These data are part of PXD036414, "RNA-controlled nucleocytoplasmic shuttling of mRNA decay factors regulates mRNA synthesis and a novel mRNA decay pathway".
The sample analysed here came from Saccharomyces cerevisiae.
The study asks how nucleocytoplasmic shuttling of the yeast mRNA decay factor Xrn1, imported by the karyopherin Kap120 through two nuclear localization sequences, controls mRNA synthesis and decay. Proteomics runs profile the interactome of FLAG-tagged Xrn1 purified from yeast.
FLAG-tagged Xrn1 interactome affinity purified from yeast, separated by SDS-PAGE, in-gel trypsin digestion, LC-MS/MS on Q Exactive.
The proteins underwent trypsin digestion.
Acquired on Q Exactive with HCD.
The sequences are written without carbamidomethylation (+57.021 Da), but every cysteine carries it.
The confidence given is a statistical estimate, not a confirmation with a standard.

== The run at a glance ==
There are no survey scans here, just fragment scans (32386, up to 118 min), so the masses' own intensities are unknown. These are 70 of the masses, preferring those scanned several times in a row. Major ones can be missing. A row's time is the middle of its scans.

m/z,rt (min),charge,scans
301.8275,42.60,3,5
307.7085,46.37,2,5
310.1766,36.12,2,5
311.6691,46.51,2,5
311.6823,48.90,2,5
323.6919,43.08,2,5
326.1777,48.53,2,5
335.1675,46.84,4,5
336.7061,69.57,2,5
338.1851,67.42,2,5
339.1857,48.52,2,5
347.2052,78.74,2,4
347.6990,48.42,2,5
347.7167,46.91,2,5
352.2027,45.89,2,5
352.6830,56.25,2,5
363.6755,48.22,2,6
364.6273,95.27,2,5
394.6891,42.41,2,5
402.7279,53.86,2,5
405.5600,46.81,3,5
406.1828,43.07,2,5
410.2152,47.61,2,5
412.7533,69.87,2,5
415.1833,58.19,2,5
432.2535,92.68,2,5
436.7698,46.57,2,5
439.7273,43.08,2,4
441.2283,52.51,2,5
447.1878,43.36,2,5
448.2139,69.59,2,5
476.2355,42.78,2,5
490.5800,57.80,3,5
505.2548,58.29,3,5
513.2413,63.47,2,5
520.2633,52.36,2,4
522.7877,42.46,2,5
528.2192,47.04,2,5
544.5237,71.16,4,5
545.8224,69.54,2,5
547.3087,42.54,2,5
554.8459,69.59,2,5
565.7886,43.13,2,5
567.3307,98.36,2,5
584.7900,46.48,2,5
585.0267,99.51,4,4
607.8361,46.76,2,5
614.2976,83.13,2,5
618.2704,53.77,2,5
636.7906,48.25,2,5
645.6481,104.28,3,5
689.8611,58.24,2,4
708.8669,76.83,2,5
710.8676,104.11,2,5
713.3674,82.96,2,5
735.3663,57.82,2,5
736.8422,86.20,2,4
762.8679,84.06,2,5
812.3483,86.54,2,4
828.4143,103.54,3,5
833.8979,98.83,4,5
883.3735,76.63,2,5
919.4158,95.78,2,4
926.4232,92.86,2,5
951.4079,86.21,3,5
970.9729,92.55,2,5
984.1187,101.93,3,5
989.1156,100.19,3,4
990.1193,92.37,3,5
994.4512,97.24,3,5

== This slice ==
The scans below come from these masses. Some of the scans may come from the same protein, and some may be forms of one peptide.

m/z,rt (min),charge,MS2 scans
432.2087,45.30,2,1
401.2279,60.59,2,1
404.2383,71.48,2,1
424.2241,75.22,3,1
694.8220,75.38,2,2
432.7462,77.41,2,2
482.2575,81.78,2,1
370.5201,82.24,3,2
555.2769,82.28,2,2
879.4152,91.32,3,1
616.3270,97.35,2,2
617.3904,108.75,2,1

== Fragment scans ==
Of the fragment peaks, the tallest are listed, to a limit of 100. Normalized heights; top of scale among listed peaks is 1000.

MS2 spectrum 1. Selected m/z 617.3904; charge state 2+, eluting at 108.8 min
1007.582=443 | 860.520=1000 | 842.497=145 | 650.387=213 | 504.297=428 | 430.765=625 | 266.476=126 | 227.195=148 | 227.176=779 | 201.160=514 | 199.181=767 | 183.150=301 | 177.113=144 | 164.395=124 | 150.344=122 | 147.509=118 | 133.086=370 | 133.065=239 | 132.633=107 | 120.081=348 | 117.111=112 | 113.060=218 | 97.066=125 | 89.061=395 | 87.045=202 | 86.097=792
Candidate peptides:
- LLFPIFGVLSK (long shot, 35%)
- none of these (likely, 65%)
Peak assignments:
m/z 86.097: Imm-L/I
m/z 120.081: Imm-F
m/z 199.181: a2+
m/z 227.176: b2+
m/z 430.765: y8++
m/z 504.297: y9++
m/z 650.387: y6+
m/z 842.497: y8-H2O+
m/z 860.520: y8+
m/z 1007.582: y9+

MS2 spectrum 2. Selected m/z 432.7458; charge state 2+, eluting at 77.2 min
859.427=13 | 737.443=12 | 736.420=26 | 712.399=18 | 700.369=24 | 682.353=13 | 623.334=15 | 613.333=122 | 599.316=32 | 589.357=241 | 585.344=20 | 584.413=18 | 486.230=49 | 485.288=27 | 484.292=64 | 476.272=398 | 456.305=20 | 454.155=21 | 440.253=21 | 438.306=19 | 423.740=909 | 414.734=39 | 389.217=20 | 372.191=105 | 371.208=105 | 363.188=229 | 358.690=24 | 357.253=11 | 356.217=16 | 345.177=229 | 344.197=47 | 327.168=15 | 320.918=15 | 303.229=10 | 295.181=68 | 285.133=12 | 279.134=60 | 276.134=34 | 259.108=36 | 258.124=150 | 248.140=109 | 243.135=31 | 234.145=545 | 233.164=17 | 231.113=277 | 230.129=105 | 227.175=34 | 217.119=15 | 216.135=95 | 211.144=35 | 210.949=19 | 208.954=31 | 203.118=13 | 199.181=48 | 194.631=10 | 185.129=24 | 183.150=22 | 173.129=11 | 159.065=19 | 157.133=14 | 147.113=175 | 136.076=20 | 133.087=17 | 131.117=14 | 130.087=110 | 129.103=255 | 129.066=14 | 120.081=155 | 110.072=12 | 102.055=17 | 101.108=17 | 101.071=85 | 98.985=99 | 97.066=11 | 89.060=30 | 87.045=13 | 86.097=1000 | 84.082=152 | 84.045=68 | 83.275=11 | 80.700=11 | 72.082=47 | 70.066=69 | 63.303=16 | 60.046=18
Candidate peptides:
- QFLLESK (near certain, 99%)
Peak assignments:
m/z 60.046: Imm-S
m/z 84.045: Imm-E-H2O
m/z 84.082: Imm-K-NH3
m/z 86.097: Imm-L/I
m/z 101.071: a1+
m/z 101.108: Imm-K
m/z 102.055: Imm-E
m/z 120.081: Imm-F
m/z 129.103: y1-H2O+
m/z 130.087: y1-NH3+
m/z 147.113: y1+
m/z 199.181: int LL-CO
m/z 216.135: y2-H2O+
m/z 217.119: y2-NH3+
m/z 227.175: int LL
m/z 230.129: y4-NH3++
m/z 234.145: y2+
m/z 243.135: int LE
m/z 248.140: a2+
m/z 258.124: b2-H2O+
m/z 259.108: b2-NH3+
m/z 276.134: b2+
m/z 295.181: y5++
m/z 345.177: y3-H2O+
m/z 356.217: int LLE
m/z 363.188: y3+
m/z 371.208: b3-H2O+
m/z 372.191: b3-NH3+
m/z 389.217: b3+
m/z 423.740: parent-H2O++
m/z 476.272: y4+
m/z 484.292: b4-H2O+
m/z 589.357: y5+
m/z 613.333: b5-H2O+
m/z 700.369: b6-H2O+
m/z 736.420: y6+

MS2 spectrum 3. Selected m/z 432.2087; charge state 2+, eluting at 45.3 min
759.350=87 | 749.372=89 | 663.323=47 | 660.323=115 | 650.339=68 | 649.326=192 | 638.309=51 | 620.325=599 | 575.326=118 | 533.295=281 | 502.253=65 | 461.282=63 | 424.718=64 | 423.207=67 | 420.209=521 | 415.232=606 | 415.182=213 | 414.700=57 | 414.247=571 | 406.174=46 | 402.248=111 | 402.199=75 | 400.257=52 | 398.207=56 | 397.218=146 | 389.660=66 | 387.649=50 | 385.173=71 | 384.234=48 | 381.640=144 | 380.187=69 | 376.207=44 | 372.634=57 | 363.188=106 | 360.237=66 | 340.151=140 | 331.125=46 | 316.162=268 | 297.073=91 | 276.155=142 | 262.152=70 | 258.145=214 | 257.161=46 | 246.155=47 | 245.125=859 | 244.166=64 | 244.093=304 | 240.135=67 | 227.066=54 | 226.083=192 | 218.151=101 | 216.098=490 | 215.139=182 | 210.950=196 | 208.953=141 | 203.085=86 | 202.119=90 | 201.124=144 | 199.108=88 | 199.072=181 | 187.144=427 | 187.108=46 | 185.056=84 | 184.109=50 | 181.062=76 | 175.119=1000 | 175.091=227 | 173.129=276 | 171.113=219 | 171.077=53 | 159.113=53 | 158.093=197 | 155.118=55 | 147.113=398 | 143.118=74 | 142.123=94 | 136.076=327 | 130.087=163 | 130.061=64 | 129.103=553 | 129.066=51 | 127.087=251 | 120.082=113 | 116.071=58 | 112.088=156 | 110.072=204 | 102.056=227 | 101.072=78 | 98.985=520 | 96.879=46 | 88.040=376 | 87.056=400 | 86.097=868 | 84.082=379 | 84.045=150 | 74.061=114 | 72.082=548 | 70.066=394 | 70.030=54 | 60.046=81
Candidate peptides:
- NESLGSEK (near certain, 99%)
Peak assignments:
m/z 60.046: Imm-S
m/z 84.045: Imm-E-H2O
m/z 84.082: Imm-K-NH3
m/z 86.097: Imm-L/I
m/z 87.056: a1+
m/z 102.056: Imm-E
m/z 129.103: y1-H2O+
m/z 130.087: y1-NH3+
m/z 147.113: y1+
m/z 216.098: a2+
m/z 226.083: b2-H2O+
m/z 227.066: b2-NH3+
m/z 244.093: b2+
m/z 258.145: y2-H2O+
m/z 276.155: y2+
m/z 331.125: b3+
m/z 363.188: y3+
m/z 402.199: y4-H2O+
m/z 420.209: y4+
m/z 423.207: parent-H2O++
m/z 533.295: y5+
m/z 620.325: y6+
m/z 749.372: y7+

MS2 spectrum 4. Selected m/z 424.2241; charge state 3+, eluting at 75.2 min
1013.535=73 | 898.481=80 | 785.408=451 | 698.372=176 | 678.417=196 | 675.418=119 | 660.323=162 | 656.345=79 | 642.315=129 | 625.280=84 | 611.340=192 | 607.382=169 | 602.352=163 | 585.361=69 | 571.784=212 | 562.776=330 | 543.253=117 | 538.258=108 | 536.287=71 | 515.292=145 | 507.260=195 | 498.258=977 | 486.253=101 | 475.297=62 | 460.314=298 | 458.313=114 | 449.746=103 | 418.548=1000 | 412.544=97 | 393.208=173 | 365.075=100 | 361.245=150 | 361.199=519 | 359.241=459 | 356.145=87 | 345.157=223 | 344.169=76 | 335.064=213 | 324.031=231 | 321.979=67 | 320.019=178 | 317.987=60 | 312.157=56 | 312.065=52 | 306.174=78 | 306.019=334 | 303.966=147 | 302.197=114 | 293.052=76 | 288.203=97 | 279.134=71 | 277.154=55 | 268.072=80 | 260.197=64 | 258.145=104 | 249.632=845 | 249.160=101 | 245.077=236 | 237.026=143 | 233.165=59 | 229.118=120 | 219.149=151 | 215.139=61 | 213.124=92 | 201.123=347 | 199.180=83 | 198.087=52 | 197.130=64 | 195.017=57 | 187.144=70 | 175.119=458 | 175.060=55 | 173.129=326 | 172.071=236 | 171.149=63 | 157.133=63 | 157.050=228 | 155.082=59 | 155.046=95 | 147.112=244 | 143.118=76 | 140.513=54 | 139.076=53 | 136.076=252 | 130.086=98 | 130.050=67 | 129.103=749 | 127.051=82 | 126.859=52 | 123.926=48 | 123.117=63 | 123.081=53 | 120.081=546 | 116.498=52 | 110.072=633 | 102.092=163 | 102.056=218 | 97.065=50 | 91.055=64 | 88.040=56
Candidate peptides:
- KEDLSSIHWR (near certain, 99%)
Peak assignments:
m/z 88.040: Imm-D
m/z 102.056: Imm-E
m/z 110.072: Imm-H
m/z 173.129: int LS-CO
m/z 175.119: y1+
m/z 201.123: int LS
m/z 229.118: int DL
m/z 245.077: int ED
m/z 249.632: y3++
m/z 258.145: b2+
m/z 306.174: y4++
m/z 344.169: y2-NH3+
m/z 356.145: b3-NH3+
m/z 361.199: y2+
m/z 393.208: y6++
m/z 418.548: parent-NH3+++
m/z 449.746: y7++
m/z 486.253: b4+
m/z 498.258: y3+
m/z 507.260: y8++
m/z 562.776: y9-H2O++
m/z 571.784: y9++
m/z 611.340: y4+
m/z 642.315: b6-H2O+
m/z 660.323: b6+
m/z 698.372: y5+
m/z 785.408: y6+
m/z 898.481: y7+

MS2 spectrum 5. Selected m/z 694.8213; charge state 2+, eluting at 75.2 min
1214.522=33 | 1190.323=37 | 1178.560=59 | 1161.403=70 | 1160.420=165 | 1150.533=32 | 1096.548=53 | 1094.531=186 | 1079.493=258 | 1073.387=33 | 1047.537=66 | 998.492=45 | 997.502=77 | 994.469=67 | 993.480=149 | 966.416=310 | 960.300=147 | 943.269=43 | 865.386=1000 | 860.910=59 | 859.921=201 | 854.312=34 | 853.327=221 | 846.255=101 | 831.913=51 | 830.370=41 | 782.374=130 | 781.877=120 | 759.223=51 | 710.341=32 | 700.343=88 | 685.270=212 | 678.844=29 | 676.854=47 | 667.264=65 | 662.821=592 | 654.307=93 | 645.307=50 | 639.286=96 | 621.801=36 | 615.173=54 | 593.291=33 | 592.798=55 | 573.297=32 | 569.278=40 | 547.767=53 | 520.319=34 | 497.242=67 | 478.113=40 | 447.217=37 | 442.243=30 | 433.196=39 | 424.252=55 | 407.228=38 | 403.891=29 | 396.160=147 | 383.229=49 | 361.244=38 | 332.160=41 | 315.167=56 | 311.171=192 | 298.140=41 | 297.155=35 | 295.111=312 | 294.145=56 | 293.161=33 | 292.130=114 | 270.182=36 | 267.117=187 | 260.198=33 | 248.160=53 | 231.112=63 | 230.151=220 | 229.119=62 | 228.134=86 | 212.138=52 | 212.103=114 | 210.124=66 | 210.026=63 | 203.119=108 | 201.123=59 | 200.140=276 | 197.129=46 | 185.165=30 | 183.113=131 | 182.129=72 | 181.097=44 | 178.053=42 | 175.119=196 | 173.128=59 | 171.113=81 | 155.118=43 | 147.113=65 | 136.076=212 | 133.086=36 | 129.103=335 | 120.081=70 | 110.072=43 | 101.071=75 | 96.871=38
Candidate peptides:
- M[+15.9949]FTKPEYWDR (near certain, 99%)
Peak assignments:
m/z 120.081: Imm-F
m/z 136.076: Imm-Y
m/z 175.119: y1+
m/z 231.112: b2-CH4SO+
m/z 267.117: a2+
m/z 295.111: b2+
m/z 332.160: b3-CH4SO+
m/z 396.160: b3+
m/z 433.196: y6++
m/z 497.242: y7++
m/z 547.767: y8++
m/z 639.286: y4+
m/z 662.821: parent-CH4SO++
m/z 865.386: y6+
m/z 993.480: y7+
m/z 1094.531: y8+
m/z 1214.522: b9+

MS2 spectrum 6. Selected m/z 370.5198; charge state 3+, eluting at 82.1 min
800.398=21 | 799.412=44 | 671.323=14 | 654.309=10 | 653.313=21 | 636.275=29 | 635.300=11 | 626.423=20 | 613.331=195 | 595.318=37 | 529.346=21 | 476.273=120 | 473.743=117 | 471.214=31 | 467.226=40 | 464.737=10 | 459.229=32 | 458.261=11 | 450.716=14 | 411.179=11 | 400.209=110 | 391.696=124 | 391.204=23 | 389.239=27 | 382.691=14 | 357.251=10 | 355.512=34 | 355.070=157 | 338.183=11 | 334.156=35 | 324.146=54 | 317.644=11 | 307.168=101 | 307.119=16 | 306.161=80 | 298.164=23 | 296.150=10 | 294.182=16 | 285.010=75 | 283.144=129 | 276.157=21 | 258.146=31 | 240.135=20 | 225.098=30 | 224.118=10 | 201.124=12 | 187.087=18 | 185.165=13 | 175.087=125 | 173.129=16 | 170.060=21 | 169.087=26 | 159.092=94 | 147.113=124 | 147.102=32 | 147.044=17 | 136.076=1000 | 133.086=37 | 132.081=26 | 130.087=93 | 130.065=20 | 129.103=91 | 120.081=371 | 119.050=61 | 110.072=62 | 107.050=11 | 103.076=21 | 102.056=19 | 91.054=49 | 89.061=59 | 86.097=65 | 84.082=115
Candidate peptides:
- YFWHSLEK (near certain, 99%)
Peak assignments:
m/z 84.082: Imm-K-NH3
m/z 86.097: Imm-L/I
m/z 102.056: Imm-E
m/z 110.072: Imm-H
m/z 120.081: Imm-F
m/z 129.103: y1-H2O+
m/z 130.087: y1-NH3+
m/z 136.076: Imm-Y
m/z 147.113: y1+
m/z 159.092: Imm-W
m/z 173.129: int SL-CO
m/z 201.124: int SL
m/z 225.098: int HS
m/z 258.146: y2-H2O+
m/z 276.157: y2+
m/z 283.144: a2+
m/z 296.150: int WH-CO
m/z 298.164: y5-H2O++
m/z 306.161: int FW-CO
m/z 307.168: y5++
m/z 317.644: b4++
m/z 324.146: int WH
m/z 334.156: int FW
m/z 338.183: int HSL
m/z 389.239: y3+
m/z 391.204: y6-H2O++
m/z 391.696: y6-NH3++
m/z 400.209: y6++
m/z 411.179: int WHS
m/z 458.261: y4-H2O+
m/z 464.737: y7-H2O++
m/z 467.226: int HSLE
m/z 471.214: int FWH
m/z 473.743: y7++
m/z 476.273: y4+
m/z 595.318: y5-H2O+
m/z 613.331: y5+
m/z 799.412: y6+

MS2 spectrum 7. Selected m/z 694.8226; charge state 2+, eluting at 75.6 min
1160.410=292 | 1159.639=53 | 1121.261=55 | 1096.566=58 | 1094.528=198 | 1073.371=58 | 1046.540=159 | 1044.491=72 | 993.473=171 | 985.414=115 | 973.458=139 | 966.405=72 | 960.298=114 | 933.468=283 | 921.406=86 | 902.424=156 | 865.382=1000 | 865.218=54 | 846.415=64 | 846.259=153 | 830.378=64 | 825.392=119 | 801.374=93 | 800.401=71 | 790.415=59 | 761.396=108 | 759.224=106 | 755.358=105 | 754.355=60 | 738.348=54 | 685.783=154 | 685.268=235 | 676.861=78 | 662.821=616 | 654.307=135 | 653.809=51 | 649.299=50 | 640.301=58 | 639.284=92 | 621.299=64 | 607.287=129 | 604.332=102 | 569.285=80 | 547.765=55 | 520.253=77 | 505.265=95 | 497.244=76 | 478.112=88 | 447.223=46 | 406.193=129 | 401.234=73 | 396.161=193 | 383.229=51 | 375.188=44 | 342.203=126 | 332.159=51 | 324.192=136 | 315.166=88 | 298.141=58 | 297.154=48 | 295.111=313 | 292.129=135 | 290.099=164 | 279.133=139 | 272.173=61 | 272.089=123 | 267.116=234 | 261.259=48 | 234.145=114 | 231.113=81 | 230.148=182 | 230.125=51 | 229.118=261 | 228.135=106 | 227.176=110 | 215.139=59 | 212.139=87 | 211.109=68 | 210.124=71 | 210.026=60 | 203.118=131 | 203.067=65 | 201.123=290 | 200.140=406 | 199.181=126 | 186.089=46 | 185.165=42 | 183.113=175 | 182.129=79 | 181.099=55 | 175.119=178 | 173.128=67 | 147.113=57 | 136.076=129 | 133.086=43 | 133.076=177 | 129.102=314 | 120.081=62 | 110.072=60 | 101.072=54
The same precursor as scan 5 and at about the same time. The peaks in common include that scan's b3+, y1+, y4+, y6+, y7+, y7++, y8+ and y8++.
Candidate peptides:
- M[+15.9949]FTKPEYWDR (near certain, 99%)
Peak assignments:
m/z 120.081: Imm-F
m/z 136.076: Imm-Y
m/z 175.119: y1+
m/z 231.113: b2-CH4SO+
m/z 267.116: a2+
m/z 295.111: b2+
m/z 332.159: b3-CH4SO+
m/z 396.161: b3+
m/z 497.244: y7++
m/z 547.765: y8++
m/z 621.299: b5+
m/z 639.284: y4+
m/z 662.821: parent-CH4SO++
m/z 865.382: y6+
m/z 993.473: y7+
m/z 1094.528: y8+
Likely co-fragmented peptide: EVLLSNQVVGDSK [z=2] - y1+ 147.113, b2+ 229.118, y2+ 234.145, b3+ 342.203, y4+ 406.193, y5+ 505.265, y6+ 604.332, y9+ 933.468, y10+ 1046.540, y11+ 1159.639

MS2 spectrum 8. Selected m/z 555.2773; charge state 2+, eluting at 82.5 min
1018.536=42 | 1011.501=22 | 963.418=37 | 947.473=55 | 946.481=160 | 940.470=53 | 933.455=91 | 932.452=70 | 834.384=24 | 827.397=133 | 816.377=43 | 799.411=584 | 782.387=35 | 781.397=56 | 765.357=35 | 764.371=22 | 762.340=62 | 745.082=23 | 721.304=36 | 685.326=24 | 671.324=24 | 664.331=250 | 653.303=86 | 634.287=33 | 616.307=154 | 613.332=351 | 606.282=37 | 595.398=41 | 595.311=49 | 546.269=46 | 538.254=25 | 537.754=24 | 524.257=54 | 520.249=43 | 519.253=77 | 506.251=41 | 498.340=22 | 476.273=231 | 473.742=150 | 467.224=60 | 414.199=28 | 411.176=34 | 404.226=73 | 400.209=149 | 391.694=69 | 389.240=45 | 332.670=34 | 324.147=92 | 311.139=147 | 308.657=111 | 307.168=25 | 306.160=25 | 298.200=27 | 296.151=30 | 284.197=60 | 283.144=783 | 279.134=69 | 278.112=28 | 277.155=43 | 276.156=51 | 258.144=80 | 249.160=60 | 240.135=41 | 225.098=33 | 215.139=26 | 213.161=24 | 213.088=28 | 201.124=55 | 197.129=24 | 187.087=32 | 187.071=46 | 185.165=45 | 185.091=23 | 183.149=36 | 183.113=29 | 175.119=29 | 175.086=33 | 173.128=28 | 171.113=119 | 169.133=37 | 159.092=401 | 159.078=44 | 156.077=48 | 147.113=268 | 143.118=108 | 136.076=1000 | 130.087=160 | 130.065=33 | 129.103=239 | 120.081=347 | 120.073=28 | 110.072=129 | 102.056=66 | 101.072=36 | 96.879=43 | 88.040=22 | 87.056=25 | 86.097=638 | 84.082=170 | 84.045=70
The same neutral mass as scan 6, at another charge and at about the same time. Recurring here: scan 6's y2+, y3+, y4+, y5+, y5++, y6+, y6++ and y7++.
Candidate peptides:
- YFWHSLEK (near certain, 99%)
Peak assignments:
m/z 84.045: Imm-E-H2O
m/z 84.082: Imm-K-NH3
m/z 86.097: Imm-L/I
m/z 102.056: Imm-E
m/z 110.072: Imm-H
m/z 120.081: Imm-F
m/z 129.103: y1-H2O+
m/z 130.087: y1-NH3+
m/z 136.076: Imm-Y
m/z 147.113: y1+
m/z 159.092: Imm-W
m/z 173.128: int SL-CO
m/z 183.113: int SL-H2O
m/z 201.124: int SL
m/z 225.098: int HS
m/z 258.144: y2-H2O+
m/z 276.156: y2+
m/z 283.144: a2+
m/z 296.151: int WH-CO
m/z 307.168: y5++
m/z 311.139: b2+
m/z 324.147: int WH
m/z 389.240: y3+
m/z 391.694: y6-NH3++
m/z 400.209: y6++
m/z 411.176: int WHS
m/z 467.224: int HSLE
m/z 473.742: y7++
m/z 476.273: y4+
m/z 546.269: parent-H2O++
m/z 613.332: y5+
m/z 721.304: b5+
m/z 781.397: y6-H2O+
m/z 782.387: y6-NH3+
m/z 799.411: y6+
m/z 816.377: b6-H2O+
m/z 946.481: y7+

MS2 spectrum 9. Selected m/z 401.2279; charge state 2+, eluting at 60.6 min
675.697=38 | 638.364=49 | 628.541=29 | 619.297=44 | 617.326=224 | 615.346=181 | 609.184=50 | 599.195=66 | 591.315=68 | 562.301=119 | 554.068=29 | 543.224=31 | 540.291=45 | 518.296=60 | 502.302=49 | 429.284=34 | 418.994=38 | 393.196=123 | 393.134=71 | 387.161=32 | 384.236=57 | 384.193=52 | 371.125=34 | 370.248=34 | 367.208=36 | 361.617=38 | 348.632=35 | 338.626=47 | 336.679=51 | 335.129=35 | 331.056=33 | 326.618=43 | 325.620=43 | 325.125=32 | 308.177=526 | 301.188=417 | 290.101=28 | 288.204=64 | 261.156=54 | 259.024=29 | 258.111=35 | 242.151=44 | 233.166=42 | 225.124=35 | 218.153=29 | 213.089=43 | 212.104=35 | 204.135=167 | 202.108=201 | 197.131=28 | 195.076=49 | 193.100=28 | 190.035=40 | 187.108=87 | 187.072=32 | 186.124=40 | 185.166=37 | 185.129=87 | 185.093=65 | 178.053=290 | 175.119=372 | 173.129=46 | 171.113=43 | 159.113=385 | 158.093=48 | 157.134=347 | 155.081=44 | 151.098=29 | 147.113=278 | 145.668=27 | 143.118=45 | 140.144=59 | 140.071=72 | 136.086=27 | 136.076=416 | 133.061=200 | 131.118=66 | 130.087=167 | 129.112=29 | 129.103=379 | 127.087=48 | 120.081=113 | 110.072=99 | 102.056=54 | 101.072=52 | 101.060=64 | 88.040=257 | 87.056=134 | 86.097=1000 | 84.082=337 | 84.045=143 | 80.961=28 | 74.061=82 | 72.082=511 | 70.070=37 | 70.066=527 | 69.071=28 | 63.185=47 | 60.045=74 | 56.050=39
Candidate peptides:
- SVPTELR (toss-up, 60%)
- none of these (toss-up, 40%)
Peak assignments:
m/z 60.045: a1+
m/z 70.066: Imm-P
m/z 72.082: Imm-V
m/z 74.061: Imm-T
m/z 84.045: Imm-E-H2O
m/z 86.097: Imm-L/I
m/z 102.056: Imm-E
m/z 158.093: y1-NH3+
m/z 159.113: a2+
m/z 175.119: y1+
m/z 187.108: b2+
m/z 288.204: y2+
m/z 308.177: y5++
m/z 518.296: y4+
m/z 615.346: y5+

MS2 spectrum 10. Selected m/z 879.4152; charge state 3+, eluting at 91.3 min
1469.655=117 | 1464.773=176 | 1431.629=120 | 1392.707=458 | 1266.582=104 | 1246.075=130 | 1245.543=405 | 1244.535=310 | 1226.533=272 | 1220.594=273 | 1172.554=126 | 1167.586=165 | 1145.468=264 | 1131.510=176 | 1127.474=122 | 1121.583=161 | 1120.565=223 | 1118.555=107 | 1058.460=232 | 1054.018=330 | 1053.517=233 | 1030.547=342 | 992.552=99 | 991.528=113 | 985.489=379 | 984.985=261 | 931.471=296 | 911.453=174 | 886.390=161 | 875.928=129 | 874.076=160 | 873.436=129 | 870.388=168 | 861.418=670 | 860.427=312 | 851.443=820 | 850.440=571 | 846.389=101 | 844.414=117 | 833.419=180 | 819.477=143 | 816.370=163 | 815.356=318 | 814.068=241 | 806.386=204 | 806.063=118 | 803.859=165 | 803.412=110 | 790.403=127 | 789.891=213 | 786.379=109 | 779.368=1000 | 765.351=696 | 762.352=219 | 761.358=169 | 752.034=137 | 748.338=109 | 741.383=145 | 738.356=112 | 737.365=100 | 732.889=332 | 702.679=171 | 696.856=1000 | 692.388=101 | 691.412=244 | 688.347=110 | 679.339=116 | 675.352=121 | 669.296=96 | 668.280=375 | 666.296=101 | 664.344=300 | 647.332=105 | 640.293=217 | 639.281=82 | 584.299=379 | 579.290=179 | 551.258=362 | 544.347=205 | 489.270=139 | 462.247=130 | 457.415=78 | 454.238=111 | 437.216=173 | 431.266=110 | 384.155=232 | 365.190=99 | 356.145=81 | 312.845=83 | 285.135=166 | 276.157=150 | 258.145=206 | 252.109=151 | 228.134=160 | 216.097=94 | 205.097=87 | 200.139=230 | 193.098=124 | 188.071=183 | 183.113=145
Candidate peptides:
- GYYFHFAGDSVPQHVQQWNVEK (near certain, 99%)
Peak assignments:
m/z 193.098: a2+
m/z 258.145: y2-H2O+
m/z 276.157: y2+
m/z 384.155: b3+
m/z 462.247: int VPQH
m/z 489.270: y4+
m/z 584.299: y9++
m/z 640.293: a5+
m/z 668.280: b5+
m/z 675.352: y5+
m/z 688.347: y11-NH3++
m/z 696.856: y11++
m/z 786.379: y6-NH3+
m/z 789.891: y13++
m/z 803.412: y6+
m/z 803.859: b14++
m/z 815.356: b6+
m/z 875.928: y15++
m/z 886.390: b7+
m/z 911.453: y16++
m/z 931.471: y7+
m/z 984.985: y17++
m/z 985.489: y17++ M+1
m/z 1030.547: y8+
m/z 1053.517: y18++
m/z 1054.018: y18++ M+1
m/z 1127.474: b10-H2O+
m/z 1131.510: b19++
m/z 1145.468: b10+
m/z 1167.586: y9+
m/z 1172.554: b20-NH3++
m/z 1226.533: b11-H2O+
m/z 1244.535: b11+
m/z 1245.543: b21++
m/z 1392.707: y11+
m/z 1469.655: b13+

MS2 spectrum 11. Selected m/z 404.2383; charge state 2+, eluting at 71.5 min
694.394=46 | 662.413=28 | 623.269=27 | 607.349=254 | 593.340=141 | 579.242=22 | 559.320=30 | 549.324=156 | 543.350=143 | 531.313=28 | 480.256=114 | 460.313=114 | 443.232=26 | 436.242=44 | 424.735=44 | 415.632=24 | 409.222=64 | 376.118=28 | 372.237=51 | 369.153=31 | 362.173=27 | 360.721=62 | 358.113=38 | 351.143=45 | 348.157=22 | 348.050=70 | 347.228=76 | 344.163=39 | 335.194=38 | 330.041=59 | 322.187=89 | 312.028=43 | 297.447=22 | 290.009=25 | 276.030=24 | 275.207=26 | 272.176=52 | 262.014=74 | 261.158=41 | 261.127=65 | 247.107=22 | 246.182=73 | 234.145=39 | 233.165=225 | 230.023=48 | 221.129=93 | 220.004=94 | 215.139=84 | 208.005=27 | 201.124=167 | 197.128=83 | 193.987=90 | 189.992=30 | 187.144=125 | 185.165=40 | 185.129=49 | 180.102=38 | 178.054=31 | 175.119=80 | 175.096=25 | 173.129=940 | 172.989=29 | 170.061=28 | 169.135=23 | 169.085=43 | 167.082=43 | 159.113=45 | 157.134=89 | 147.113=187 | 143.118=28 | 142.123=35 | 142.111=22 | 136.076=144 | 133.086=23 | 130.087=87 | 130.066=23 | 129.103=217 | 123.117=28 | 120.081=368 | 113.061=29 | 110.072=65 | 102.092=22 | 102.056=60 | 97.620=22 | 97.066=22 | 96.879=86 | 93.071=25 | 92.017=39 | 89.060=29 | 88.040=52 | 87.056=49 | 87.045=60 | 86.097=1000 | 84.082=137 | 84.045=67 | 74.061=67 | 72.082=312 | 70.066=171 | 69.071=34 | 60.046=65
Candidate peptides:
- SLM[+15.9949]LTVK (near certain, 99%)
Peak assignments:
m/z 60.046: a1+
m/z 72.082: Imm-V
m/z 74.061: Imm-T
m/z 84.082: Imm-K-NH3
m/z 86.097: Imm-L/I
m/z 129.103: y1-H2O+
m/z 130.087: y1-NH3+
m/z 147.113: y1+
m/z 173.129: a2+
m/z 201.124: b2+
m/z 246.182: y2+
m/z 344.163: int M[+15.9949]LT-H2O
m/z 347.228: y3+
m/z 348.157: b3+
m/z 360.721: y6++
m/z 362.173: int M[+15.9949]LT
m/z 372.237: parent-CH4SO++
m/z 443.232: b4-H2O+
m/z 460.313: y4+
m/z 543.350: y5-CH4SO+
m/z 607.349: y5+

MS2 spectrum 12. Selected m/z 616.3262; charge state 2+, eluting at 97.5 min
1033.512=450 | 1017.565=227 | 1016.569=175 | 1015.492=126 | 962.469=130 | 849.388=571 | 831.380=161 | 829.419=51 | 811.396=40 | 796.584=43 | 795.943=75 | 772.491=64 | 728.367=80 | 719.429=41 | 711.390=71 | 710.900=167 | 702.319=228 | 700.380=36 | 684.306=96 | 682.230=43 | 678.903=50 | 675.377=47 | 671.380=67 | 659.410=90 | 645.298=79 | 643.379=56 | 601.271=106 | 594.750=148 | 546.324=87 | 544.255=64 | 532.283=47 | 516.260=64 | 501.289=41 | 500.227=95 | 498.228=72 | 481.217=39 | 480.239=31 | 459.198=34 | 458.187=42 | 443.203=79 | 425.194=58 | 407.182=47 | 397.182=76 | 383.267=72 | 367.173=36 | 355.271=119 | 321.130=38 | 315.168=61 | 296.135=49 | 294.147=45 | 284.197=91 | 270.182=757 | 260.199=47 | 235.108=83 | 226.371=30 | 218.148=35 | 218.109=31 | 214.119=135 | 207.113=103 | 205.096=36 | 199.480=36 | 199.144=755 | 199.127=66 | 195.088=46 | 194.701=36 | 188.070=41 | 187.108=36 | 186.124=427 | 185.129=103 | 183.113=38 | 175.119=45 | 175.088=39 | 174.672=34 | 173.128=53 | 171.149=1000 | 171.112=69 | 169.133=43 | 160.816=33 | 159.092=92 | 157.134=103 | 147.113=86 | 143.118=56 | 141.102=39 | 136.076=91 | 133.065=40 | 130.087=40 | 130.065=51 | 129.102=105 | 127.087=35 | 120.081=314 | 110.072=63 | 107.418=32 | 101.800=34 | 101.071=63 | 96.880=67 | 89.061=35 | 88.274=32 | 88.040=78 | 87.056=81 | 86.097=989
Candidate peptides:
- VVAIFTTGHTW (near certain, 99%)
Peak assignments:
m/z 86.097: Imm-L/I
m/z 110.072: Imm-H
m/z 120.081: Imm-F
m/z 143.118: int VA-CO
m/z 157.134: int AI-CO
m/z 159.092: Imm-W
m/z 171.112: int VA
m/z 171.149: a2+
m/z 185.129: int AI
m/z 195.088: int GH
m/z 199.144: b2+
m/z 205.096: y1+
m/z 270.182: b3+
m/z 284.197: int VAI
m/z 296.135: int TGH
m/z 355.271: a4+
m/z 383.267: b4+
m/z 397.182: int TTGH
m/z 425.194: y7++
m/z 443.203: y3+
m/z 500.227: y4+
m/z 601.271: y5+
m/z 684.306: y6-H2O+
m/z 702.319: y6+
m/z 831.380: y7-H2O+
m/z 849.388: y7+
m/z 962.469: y8+
m/z 1015.492: y9-H2O+
m/z 1033.512: y9+

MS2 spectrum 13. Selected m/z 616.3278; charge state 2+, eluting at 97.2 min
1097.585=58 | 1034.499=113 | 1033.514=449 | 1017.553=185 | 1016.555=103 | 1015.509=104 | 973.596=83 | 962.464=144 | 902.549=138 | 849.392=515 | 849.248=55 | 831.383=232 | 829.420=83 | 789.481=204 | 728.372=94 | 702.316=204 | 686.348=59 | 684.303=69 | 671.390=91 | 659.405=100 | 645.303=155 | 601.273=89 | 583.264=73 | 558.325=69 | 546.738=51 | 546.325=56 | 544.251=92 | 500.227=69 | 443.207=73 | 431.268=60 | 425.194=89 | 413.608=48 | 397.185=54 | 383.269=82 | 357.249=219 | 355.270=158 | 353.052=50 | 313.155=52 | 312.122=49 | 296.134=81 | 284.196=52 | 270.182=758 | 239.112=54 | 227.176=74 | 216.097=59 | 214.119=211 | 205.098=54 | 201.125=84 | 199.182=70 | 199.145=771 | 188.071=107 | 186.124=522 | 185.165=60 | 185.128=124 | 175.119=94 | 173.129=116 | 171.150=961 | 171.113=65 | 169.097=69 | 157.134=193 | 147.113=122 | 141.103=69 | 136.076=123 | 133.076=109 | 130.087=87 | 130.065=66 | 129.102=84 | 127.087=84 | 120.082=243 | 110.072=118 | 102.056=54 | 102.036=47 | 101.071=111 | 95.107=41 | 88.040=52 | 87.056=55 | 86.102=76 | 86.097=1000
The same precursor as scan 12 and at about the same time. Recurring here: scan 12's y1+, y3+, y4+, y5+, y6+, y7+, y7++ and y9+.
Candidate peptides:
- VVAIFTTGHTW (near certain, 99%)
Peak assignments:
m/z 86.097: Imm-L/I
m/z 110.072: Imm-H
m/z 120.082: Imm-F
m/z 157.134: int AI-CO
m/z 171.113: int VA
m/z 171.150: a2+
m/z 185.128: int AI
m/z 199.145: b2+
m/z 205.098: y1+
m/z 239.112: int HT
m/z 270.182: b3+
m/z 284.196: int VAI
m/z 296.134: int TGH
m/z 355.270: a4+
m/z 383.269: b4+
m/z 397.185: int TTGH
m/z 425.194: y7++
m/z 431.268: int VAIF
m/z 443.207: y3+
m/z 500.227: y4+
m/z 583.264: y5-H2O+
m/z 601.273: y5+
m/z 702.316: y6+
m/z 831.383: y7-H2O+
m/z 849.392: y7+
m/z 1015.509: y9-H2O+
m/z 1033.514: y9+

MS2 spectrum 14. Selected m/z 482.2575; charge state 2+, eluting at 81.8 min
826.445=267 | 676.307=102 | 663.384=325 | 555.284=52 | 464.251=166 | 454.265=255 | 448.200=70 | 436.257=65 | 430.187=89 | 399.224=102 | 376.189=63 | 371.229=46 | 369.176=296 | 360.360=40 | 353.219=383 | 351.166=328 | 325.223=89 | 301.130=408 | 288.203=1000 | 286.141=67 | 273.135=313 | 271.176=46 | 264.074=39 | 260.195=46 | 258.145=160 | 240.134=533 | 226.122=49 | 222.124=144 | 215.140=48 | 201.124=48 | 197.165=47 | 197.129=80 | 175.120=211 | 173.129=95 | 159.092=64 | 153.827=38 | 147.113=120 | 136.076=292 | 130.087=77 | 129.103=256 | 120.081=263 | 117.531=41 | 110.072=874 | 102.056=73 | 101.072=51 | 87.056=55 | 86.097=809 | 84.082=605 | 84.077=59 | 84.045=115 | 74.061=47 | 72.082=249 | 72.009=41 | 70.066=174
Candidate peptides:
- HYFIDIR (near certain, 98%)
Peak assignments:
m/z 86.097: Imm-L/I
m/z 110.072: Imm-H
m/z 120.081: Imm-F
m/z 136.076: Imm-Y
m/z 175.120: y1+
m/z 271.176: y2-NH3+
m/z 273.135: a2+
m/z 288.203: y2+
m/z 301.130: b2+
m/z 376.189: int FID
m/z 430.187: b3-H2O+
m/z 448.200: b3+
m/z 663.384: y5+
m/z 676.307: b5+
m/z 826.445: y6+

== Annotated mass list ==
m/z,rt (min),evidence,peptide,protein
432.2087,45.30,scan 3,NESLGSEK,KES1
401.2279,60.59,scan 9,SVPTELR (uncertain),"SEC7, if the peptide is right"
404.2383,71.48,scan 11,SLM[+15.9949]LTVK,KES1
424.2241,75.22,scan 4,KEDLSSIHWR,KES1
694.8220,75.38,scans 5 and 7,M[+15.9949]FTKPEYWDR,CDC73
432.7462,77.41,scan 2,QFLLESK,CDC73
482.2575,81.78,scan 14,HYFIDIR,SSF1 (or a close relative)
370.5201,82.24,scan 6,YFWHSLEK,CDC73
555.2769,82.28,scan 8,YFWHSLEK,CDC73
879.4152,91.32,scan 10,GYYFHFAGDSVPQHVQQWNVEK,CDC73
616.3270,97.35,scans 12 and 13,VVAIFTTGHTW,CDC73
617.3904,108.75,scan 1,LLFPIFGVLSK (only a guess),"SEC7, if the peptide is right"

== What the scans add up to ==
- Scans 2, 5, 6, 7, 8, 10, 12 and 13: 5 peptides of Cell division control protein 73 (CDC73, Q06697). These scans cover residues 257-263, 301-321, 340-361 and 378-385 of its 393 residues.
- Scans 3, 4 and 11: 3 peptides of Oxysterol-binding protein homolog 4 (KES1, P35844). These scans cover residues 101-108, 174-180 and 411-420 of its 434 residues.